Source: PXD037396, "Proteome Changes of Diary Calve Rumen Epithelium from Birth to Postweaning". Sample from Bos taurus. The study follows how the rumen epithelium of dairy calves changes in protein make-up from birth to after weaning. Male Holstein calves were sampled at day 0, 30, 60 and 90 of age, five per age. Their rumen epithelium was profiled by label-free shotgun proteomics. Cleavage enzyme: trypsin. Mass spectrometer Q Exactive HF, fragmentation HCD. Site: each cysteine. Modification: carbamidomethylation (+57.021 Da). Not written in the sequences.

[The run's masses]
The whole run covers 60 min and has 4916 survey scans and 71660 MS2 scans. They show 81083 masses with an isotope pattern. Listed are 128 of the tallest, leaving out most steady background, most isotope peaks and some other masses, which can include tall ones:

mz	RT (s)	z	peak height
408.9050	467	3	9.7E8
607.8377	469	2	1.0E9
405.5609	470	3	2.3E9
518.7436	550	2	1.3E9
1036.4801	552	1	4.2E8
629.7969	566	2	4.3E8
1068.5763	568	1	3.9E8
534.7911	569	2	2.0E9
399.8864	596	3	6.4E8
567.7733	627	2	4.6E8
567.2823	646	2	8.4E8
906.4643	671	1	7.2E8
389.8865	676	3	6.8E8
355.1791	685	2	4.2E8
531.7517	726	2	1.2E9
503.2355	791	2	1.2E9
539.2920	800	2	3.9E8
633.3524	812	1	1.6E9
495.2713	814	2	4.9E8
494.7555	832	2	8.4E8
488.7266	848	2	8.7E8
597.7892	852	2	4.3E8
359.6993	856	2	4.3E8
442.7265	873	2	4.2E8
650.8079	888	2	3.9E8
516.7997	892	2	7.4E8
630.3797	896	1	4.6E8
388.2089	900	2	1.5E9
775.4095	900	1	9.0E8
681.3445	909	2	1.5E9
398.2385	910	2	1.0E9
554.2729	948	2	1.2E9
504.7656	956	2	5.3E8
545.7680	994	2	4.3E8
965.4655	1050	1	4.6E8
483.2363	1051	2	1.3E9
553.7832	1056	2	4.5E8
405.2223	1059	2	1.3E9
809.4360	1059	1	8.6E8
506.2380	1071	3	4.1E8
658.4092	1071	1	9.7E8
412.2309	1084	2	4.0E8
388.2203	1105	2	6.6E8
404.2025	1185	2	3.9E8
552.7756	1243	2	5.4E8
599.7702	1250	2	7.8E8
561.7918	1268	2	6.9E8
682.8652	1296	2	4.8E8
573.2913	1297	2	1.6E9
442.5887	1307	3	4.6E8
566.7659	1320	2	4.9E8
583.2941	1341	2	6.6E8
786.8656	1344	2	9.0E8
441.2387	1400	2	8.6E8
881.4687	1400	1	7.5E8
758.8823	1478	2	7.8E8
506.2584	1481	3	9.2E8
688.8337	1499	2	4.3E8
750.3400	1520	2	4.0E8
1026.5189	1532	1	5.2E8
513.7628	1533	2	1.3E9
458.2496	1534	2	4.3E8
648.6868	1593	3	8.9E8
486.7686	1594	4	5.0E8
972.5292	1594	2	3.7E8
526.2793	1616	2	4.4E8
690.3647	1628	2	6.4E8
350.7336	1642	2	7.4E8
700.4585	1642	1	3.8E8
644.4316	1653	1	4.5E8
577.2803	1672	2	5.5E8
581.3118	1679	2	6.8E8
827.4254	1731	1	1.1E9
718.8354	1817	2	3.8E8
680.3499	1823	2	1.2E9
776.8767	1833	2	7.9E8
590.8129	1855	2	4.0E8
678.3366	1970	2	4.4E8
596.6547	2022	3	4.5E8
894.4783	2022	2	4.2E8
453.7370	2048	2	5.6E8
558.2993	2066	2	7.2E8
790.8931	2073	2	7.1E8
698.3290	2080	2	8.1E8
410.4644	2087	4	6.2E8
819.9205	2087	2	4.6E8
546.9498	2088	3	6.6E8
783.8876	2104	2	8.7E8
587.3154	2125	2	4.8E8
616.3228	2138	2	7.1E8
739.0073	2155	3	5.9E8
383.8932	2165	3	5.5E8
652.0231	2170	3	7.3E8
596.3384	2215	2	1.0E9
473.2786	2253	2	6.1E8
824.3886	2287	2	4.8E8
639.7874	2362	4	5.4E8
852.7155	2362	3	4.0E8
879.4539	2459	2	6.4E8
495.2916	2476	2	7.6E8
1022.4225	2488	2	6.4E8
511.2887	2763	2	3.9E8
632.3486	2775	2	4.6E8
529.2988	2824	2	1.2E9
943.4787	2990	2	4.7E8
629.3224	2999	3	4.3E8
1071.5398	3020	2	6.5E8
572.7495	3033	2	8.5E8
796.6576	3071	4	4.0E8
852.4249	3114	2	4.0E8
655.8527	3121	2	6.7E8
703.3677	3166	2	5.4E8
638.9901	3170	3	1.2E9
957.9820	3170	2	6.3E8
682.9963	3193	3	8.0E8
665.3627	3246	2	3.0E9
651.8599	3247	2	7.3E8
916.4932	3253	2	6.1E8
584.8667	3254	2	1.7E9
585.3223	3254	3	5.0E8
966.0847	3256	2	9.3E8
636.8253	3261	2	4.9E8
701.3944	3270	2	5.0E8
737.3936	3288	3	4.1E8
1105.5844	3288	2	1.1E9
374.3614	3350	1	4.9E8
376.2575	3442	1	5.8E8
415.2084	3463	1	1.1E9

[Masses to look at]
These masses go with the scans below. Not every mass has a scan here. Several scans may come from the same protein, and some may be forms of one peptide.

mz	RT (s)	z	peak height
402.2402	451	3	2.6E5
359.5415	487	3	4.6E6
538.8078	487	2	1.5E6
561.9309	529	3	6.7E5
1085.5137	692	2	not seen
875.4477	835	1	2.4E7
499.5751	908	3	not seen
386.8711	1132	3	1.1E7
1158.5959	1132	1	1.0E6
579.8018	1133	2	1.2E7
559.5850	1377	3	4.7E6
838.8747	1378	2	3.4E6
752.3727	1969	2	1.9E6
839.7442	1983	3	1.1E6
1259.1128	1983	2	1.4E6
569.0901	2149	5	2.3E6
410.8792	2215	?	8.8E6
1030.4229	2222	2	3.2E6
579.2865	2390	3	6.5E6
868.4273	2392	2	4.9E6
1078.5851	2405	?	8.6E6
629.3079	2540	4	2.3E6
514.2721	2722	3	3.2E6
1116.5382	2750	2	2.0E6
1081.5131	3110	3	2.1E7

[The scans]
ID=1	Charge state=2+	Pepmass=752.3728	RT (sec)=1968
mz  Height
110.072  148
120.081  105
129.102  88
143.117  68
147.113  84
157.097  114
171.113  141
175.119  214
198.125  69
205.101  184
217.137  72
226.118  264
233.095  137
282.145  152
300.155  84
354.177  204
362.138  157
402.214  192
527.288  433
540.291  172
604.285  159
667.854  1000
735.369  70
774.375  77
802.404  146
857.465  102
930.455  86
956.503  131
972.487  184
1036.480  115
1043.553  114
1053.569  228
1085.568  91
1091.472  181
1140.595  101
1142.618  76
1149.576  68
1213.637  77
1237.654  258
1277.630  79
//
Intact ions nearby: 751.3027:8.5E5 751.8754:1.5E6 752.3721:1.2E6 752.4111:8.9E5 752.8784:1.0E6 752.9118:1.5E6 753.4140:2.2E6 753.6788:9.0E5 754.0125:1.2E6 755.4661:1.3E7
Proposed sequence: TMEVLQLQDQGNK
Confidence: secure
Other candidates: none
From: Large ribosomal subunit protein mL48 (MRPL48, Q2YDI5)
Matched peaks: y1 at 147.113, y7 at 802.404, y8 at 930.455, y9 at 1043.553, y10 at 1142.618, b2 at 233.095, b3 at 362.138, y1-H2O at 129.102, a2 at 205.101

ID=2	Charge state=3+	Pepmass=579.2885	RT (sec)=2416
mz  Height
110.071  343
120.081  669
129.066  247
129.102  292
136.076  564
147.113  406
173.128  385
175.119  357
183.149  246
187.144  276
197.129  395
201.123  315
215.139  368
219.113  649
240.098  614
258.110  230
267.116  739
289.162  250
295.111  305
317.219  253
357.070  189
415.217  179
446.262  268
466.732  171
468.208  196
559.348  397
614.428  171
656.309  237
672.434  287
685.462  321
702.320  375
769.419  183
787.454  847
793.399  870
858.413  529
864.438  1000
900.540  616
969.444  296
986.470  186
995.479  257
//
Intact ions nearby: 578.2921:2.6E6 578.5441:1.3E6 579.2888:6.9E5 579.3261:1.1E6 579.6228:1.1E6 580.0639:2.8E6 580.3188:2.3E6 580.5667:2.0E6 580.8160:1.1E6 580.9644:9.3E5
Proposed sequence: VGMSVYIQGVASEHMK
Confidence: probable
Other candidates: none
From: Galectin-4 (LGALS4, Q3T0D6)
Matched peaks: y1 at 147.113, y3 at 415.217, y6 at 702.320, y8 at 858.413, y9 at 986.470, y9-NH3 at 969.444, a2 at 129.102, immonium H at 110.071, immonium Y at 136.076
Probably co-isolated: EQIDIIEGIK [z=2] - b2 at 258.110, y3 at 317.219, y4 at 446.262, y5 at 559.348, y7 at 787.454, y8 at 900.540

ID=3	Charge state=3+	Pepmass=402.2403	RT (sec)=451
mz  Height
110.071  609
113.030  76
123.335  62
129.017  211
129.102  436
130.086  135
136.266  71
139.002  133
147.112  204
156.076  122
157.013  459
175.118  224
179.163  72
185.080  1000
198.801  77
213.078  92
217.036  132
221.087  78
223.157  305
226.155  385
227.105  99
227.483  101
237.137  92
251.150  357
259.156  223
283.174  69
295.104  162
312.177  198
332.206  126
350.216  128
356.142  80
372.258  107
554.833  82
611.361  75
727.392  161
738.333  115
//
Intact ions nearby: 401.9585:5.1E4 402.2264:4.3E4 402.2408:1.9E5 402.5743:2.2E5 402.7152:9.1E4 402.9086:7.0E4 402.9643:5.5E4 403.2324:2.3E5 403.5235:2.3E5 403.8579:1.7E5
Proposed sequence: HLVKPEEPKK
Confidence: secure
Other candidates: none
From: Large ribosomal subunit protein mL48 (MRPL48, Q2YDI5)
Matched peaks: y1 at 147.112, y3 at 372.258, y6 at 727.392, b2 at 251.150, b3 at 350.216, y1-H2O at 129.102, y1-NH3 at 130.086, b3-H2O at 332.206, a2 at 223.157, int. PEE at 356.142, immonium H at 110.071

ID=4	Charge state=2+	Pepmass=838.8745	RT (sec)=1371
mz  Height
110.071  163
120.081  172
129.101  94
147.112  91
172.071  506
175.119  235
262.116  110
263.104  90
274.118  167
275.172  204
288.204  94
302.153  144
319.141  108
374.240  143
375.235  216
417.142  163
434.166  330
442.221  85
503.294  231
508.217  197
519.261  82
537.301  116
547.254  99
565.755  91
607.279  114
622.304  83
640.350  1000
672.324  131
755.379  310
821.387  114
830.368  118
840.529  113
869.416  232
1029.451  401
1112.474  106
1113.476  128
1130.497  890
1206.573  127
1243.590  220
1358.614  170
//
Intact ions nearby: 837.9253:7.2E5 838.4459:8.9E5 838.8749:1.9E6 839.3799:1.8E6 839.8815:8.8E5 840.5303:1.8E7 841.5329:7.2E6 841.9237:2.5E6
Proposed sequence: GNFDITCNN[+0.9840]HQSIR
Confidence: secure
Other candidates: none
From: Cathelicidin-1 (CATHL1, P22226)
Matched peaks: y1 at 175.119, y2 at 288.204, y3 at 375.235, y4 at 503.294, y5 at 640.350, y6 at 755.379, y7 at 869.416, y8 at 1029.451, y9 at 1130.497, y9^2 at 565.755, y10 at 1243.590, y10^2 at 622.304, y11 at 1358.614, b2 at 172.071, b3 at 319.141, b4 at 434.166, b5 at 547.254, y9-H2O at 1112.474, y9-NH3 at 1113.476, b4-NH3 at 417.142, precursor-NH3^2 at 830.368, int. FD at 263.104, immonium H at 110.071, immonium F at 120.081

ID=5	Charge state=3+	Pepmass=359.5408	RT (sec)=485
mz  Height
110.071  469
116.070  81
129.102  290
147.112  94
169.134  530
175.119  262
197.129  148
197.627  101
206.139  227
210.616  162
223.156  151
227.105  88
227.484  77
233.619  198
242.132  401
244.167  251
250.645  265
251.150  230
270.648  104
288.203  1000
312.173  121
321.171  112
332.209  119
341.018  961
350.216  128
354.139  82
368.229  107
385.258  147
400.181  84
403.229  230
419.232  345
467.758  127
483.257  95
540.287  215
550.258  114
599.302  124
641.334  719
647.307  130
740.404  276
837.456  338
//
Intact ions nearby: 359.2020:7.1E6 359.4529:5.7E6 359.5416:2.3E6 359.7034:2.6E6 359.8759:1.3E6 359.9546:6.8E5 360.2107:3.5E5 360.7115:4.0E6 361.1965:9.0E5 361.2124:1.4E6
Relative to scan 3, this peptide measures about 128.10 Da lighter. The peaks in common include that scan's b2, b3 and y1. Shifted by that mass: that scan's y3 to 244.167 (y2 here), y6 to 599.302 (y5 here).
Proposed sequence: HLVKPEEPK
Confidence: secure
Other candidates: none
From: Large ribosomal subunit protein mL48 (MRPL48, Q2YDI5)
Matched peaks: y1 at 147.112, y2 at 244.167, y5 at 599.302, b2 at 251.150, b3 at 350.216, y1-H2O at 129.102, b3-H2O at 332.209, a2 at 223.156, immonium H at 110.071
Probably co-isolated: KKQDPPVTHDLR [z=4] - y1 at 175.119, y2 at 288.203, y3 at 403.229, y4 at 540.287, y5 at 641.334, y6 at 740.404, y7 at 837.456

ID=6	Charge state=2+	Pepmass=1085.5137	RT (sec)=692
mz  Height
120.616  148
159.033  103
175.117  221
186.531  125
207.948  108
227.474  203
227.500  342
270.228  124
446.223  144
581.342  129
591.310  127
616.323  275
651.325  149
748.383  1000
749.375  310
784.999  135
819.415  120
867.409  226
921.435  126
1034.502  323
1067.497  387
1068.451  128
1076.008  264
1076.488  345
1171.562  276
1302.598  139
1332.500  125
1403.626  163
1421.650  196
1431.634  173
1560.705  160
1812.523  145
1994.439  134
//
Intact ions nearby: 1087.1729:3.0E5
Proposed sequence: LTVASHEEMHNTAPPGQGHR picked at isotope +1
Confidence: probable
Other candidates: none
From: Protein S100-A9 (S100A9, P28783)
Matched peaks: y1 at 175.117, y6 at 651.325, y7 at 748.383, y8 at 819.415, y10 at 1034.502, y11 at 1171.562, y12 at 1302.598, y13 at 1431.634, b8 at 867.409, b13-H2O at 1403.626, precursor-H2O^2 at 1076.008, precursor-NH3^2 at 1076.488

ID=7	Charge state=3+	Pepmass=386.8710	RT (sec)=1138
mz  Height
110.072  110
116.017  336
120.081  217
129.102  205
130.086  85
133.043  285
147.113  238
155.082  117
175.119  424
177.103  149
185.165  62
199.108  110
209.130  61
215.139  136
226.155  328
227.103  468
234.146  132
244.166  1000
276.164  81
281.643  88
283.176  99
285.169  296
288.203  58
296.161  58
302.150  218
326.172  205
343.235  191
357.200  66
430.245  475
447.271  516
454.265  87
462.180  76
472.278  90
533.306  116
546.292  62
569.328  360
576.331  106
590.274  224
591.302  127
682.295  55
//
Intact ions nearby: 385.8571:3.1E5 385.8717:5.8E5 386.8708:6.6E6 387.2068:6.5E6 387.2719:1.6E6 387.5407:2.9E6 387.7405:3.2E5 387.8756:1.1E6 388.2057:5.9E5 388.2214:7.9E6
Proposed sequence: KPGFCPEVPK
Confidence: secure
Other candidates: none
From: Extracellular proteinase inhibitor (WFDC18, A0ABI0NXJ8)
Matched peaks: y1 at 147.113, y2 at 244.166, y3 at 343.235, y4 at 472.278, y5 at 569.328, y5^2 at 285.169, b2 at 226.155, b3 at 283.176, b4 at 430.245, b5 at 590.274, y1-H2O at 129.102, y1-NH3 at 130.086, y4-H2O at 454.265, y5-H2O^2 at 276.164, b2-NH3 at 209.130, int. PG at 155.082, int. PE-CO at 199.108, int. PE at 227.103, int. PGF at 302.150, int. PEV at 326.172, int. PGFC at 462.180, immonium F at 120.081, immonium C(cam) at 133.043

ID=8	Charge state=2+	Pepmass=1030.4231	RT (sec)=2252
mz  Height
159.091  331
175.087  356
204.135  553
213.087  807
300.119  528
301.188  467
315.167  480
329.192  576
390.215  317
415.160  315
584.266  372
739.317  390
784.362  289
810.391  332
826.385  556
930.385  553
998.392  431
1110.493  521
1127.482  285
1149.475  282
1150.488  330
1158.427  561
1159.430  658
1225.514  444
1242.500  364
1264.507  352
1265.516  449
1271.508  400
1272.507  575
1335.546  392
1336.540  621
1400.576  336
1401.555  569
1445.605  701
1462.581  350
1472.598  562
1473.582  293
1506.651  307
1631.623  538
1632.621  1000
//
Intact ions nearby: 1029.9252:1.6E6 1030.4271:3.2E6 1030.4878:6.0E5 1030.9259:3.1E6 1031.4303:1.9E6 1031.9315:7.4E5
Proposed sequence: not identified

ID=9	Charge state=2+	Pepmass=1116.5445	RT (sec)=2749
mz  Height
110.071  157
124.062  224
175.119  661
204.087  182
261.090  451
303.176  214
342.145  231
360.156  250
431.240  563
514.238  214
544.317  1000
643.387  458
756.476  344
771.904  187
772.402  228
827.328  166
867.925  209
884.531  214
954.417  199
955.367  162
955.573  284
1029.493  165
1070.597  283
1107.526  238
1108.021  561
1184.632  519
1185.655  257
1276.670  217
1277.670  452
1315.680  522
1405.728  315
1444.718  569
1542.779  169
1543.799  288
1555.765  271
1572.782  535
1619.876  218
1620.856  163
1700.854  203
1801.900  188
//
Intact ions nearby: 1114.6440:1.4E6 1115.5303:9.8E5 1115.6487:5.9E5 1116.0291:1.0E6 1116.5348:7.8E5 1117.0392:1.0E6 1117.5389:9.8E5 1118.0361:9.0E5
Proposed sequence: EMVATQQEMNDAQLVLQQR
Confidence: secure
Other candidates: none
From: NADH dehydrogenase [ubiquinone] 1 beta subcomplex subunit 7 (NDUFB7, Q02368)
Matched peaks: y1 at 175.119, y2 at 303.176, y3 at 431.240, y4 at 544.317, y5 at 643.387, y6 at 756.476, y7 at 884.531, y8 at 955.573, y9 at 1070.597, y10 at 1184.632, y11 at 1315.680, y12 at 1444.718, y13 at 1572.782, y14 at 1700.854, y15 at 1801.900, b2 at 261.090, b3 at 360.156, y13-NH3 at 1555.765, b3-H2O at 342.145, b5-H2O at 514.238, precursor-H2O^2 at 1107.526, precursor-NH3^2 at 1108.021

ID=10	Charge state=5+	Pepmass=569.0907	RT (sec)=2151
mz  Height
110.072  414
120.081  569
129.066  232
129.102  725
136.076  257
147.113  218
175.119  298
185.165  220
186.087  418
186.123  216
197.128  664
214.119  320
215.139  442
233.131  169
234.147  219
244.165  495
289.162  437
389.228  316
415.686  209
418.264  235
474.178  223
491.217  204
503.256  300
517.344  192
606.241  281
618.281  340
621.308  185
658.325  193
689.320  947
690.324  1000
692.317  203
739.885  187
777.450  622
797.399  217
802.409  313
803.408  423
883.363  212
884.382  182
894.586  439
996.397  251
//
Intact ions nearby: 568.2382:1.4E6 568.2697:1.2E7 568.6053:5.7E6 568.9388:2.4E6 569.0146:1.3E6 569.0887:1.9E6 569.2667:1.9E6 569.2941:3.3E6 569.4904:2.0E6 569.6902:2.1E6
Proposed sequence: GQLHHSPGEETKLEMDKFPYVALSK
Confidence: probable
Other candidates: none
From: Alkaline phosphatase, tissue-nonspecific isozyme (ALPL, P09487)
Matched peaks: y1 at 147.113, y2 at 234.147, y4 at 418.264, y7 at 777.450, y7^2 at 389.228, b2 at 186.087, y1-H2O at 129.102, immonium H at 110.072, immonium F at 120.081, immonium Y at 136.076

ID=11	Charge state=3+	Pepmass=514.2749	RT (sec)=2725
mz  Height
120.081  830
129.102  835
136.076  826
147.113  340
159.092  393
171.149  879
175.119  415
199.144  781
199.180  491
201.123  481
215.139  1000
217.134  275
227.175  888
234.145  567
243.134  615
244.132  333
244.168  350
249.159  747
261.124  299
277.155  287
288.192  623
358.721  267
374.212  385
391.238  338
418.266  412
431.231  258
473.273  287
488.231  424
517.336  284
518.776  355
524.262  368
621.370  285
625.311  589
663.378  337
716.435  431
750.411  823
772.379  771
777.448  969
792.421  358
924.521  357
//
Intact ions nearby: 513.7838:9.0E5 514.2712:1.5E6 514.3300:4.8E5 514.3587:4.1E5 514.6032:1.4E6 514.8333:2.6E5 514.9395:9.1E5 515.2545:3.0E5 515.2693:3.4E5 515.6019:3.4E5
Compared with scan 10, the neutral mass is about 1300.61 Da lighter. Shared peaks include scan 10's y1, y2, y4 and y7.
Proposed sequence: LEMDKFPYVALSK
Confidence: secure
Other candidates: none
From: Alkaline phosphatase, tissue-nonspecific isozyme (ALPL, P09487)
Matched peaks: y1 at 147.113, y2 at 234.145, y4 at 418.266, y5 at 517.336, y7 at 777.448, y8 at 924.521, b2 at 243.134, y1-H2O at 129.102, y4-NH3^2 at 201.123, y6-NH3 at 663.378, a2 at 215.139, int. PYVA at 431.231, immonium F at 120.081, immonium Y at 136.076

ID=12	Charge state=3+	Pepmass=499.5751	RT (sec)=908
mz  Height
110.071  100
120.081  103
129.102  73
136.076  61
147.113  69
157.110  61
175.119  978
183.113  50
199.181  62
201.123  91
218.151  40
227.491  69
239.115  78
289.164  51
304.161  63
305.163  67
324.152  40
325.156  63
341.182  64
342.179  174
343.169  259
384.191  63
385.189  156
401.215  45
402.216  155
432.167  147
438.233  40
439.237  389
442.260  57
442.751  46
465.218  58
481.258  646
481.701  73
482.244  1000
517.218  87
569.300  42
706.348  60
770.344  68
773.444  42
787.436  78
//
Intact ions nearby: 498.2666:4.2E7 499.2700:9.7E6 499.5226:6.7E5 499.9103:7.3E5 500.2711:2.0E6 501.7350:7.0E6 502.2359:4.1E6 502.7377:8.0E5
Proposed sequence: HETHGGEDVAVFAK
Confidence: probable
Other candidates: none
From: Alkaline phosphatase, tissue-nonspecific isozyme (ALPL, P09487)
Matched peaks: y1 at 147.113, y2 at 218.151, y3^2 at 183.113, b8^2 at 432.167, b9^2 at 481.701, b10^2 at 517.218, y1-H2O at 129.102, y2-NH3 at 201.123, a2 at 239.115, immonium H at 110.071, immonium F at 120.081

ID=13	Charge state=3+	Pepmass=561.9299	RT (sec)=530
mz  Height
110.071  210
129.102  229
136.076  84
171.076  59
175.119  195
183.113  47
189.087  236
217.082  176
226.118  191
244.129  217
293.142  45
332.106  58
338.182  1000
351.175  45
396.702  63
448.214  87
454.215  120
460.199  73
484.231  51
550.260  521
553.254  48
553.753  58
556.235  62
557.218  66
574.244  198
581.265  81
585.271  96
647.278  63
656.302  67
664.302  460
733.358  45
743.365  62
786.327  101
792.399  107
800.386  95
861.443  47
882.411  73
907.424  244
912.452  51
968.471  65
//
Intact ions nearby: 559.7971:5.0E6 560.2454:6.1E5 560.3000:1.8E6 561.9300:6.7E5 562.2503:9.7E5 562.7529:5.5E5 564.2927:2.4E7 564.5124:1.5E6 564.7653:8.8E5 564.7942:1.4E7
Proposed sequence: VNHATPSASYAHSADR
Confidence: probable
Other candidates: none
From: Alkaline phosphatase, tissue-nonspecific isozyme (ALPL, P09487)
Matched peaks: y1 at 175.119, y4 at 448.214, y5 at 585.271, y5^2 at 293.142, y6 at 656.302, y11^2 at 581.265, b3 at 351.175, b11^2 at 550.260, immonium H at 110.071, immonium Y at 136.076

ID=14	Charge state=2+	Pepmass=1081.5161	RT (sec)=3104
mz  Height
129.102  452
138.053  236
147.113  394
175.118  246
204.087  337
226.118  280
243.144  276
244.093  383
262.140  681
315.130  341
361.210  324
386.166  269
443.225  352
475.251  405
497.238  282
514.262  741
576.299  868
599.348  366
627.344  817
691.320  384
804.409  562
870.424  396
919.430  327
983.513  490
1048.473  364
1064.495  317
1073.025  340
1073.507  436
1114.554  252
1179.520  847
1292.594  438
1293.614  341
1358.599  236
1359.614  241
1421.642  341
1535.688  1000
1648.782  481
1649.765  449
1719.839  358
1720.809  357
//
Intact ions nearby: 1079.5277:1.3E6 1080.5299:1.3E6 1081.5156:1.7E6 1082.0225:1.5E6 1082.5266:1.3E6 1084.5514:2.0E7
Proposed sequence: KNEAAINEIMEDLDTNVDK
Confidence: secure
Other candidates: none
From: Protein S100-A9 (S100A9, P28783)
Matched peaks: y1 at 147.113, y2 at 262.140, y3 at 361.210, y4 at 475.251, y5 at 576.299, y6 at 691.320, y7 at 804.409, y8 at 919.430, y9 at 1048.473, y10 at 1179.520, y11 at 1292.594, y12 at 1421.642, y13 at 1535.688, y14 at 1648.782, b2 at 243.144, b4 at 443.225, b5 at 514.262, b6 at 627.344, b8 at 870.424, b9 at 983.513, b10 at 1114.554, y1-H2O at 129.102, b2-NH3 at 226.118, b5-NH3 at 497.238, a6 at 599.348, int. NE at 244.093, int. NEA at 315.130, int. NEAA at 386.166

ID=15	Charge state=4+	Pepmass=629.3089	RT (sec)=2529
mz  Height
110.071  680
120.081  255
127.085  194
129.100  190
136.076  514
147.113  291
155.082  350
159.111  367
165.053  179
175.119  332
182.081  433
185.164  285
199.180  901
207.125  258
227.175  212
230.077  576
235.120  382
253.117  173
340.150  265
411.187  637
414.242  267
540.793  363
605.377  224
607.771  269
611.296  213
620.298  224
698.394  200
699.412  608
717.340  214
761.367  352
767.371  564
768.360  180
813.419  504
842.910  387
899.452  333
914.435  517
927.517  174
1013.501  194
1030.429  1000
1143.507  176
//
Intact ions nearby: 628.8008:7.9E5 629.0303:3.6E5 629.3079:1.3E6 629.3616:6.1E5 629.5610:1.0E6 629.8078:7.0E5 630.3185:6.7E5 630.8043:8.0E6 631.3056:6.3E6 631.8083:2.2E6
Proposed sequence: GPMAHLLHGVHEQNYIPHVMAY
Confidence: probable
Other candidates: none
From: Alkaline phosphatase, tissue-nonspecific isozyme (ALPL, P09487)
Matched peaks: y1 at 182.081, y2 at 253.117, y5 at 620.298, y6 at 717.340, b2 at 155.082, b14^2 at 761.367, b15^2 at 842.910, b16^2 at 899.452, a2 at 127.085, immonium H at 110.071, immonium Y at 136.076

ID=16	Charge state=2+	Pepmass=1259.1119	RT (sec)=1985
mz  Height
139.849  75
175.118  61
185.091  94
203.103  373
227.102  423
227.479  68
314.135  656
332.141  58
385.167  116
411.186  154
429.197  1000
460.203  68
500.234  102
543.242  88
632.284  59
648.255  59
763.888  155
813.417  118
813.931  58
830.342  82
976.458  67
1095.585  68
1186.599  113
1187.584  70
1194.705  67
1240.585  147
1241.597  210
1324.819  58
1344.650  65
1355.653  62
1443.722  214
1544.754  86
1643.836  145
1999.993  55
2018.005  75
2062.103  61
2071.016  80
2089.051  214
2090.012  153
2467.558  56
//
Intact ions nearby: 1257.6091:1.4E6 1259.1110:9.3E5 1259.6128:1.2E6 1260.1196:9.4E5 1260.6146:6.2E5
Proposed sequence: VSDSATASEKPISAVTVTDASAPESP
Confidence: probable
Other candidates: none
From: Golgi reassembly stacking protein 2 (GORASP2, A0A3Q1MS08)
Matched peaks: y2 at 203.103, y3 at 332.141, y4 at 429.197, y5 at 500.234, b5 at 460.203, b7 at 632.284, b10 at 976.458, b12 at 1186.599, b14 at 1344.650, b15 at 1443.722, b16 at 1544.754, b17 at 1643.836, b21 at 2018.005, b22 at 2089.051, y2-H2O at 185.091, y3-H2O at 314.135, y4-H2O at 411.186, b6-H2O at 543.242, b9-H2O at 830.342, b16-H2O^2 at 763.888, b17-H2O^2 at 813.417, b21-H2O at 1999.993, b22-H2O at 2071.016, int. PE at 227.102

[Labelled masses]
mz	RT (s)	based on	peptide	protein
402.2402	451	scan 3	HLVKPEEPKK	MRPL48
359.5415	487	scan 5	HLVKPEEPK	MRPL48
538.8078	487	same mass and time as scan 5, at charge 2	HLVKPEEPK	MRPL48
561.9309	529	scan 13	VNHATPSASYAHSADR	ALPL
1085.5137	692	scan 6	LTVASHEEMHNTAPPGQGHR picked at isotope +1	S100A9
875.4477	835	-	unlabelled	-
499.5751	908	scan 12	HETHGGEDVAVFAK	ALPL
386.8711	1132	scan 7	KPGFCPEVPK	WFDC18
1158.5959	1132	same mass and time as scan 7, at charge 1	KPGFCPEVPK	WFDC18
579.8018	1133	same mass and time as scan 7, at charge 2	KPGFCPEVPK	WFDC18
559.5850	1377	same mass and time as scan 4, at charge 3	GNFDITCNN[+0.9840]HQSIR	CATHL1
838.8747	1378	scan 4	GNFDITCNN[+0.9840]HQSIR	CATHL1
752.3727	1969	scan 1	TMEVLQLQDQGNK	MRPL48
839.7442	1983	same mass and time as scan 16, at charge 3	VSDSATASEKPISAVTVTDASAPESP	GORASP2
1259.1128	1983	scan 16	VSDSATASEKPISAVTVTDASAPESP	GORASP2
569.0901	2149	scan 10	GQLHHSPGEETKLEMDKFPYVALSK	ALPL
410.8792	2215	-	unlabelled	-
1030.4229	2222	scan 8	unlabelled	-
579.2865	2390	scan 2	VGMSVYIQGVASEHMK	LGALS4
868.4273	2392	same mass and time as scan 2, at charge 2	VGMSVYIQGVASEHMK	LGALS4
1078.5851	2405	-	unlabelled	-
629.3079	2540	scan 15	GPMAHLLHGVHEQNYIPHVMAY	ALPL
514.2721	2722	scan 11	LEMDKFPYVALSK	ALPL
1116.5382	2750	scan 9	EMVATQQEMNDAQLVLQQR	NDUFB7
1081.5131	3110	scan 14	KNEAAINEIMEDLDTNVDK	S100A9

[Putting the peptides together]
- Scans 1, 3 and 5: 3 peptides of Large ribosomal subunit protein mL48 (MRPL48, Q2YDI5). These scans cover residues 61-70 and 131-143 of its 212 residues.
- Scans 6 and 14: 2 peptides of Protein S100-A9 (S100A9, P28783). These scans cover residues 54-72 and 86-105 of its 156 residues.
- Scans 10, 11, 12, 13 and 15: 5 peptides of Alkaline phosphatase, tissue-nonspecific isozyme (ALPL, P09487). These scans cover residues 75-99, 169-184 and 451-486 of its 524 residues.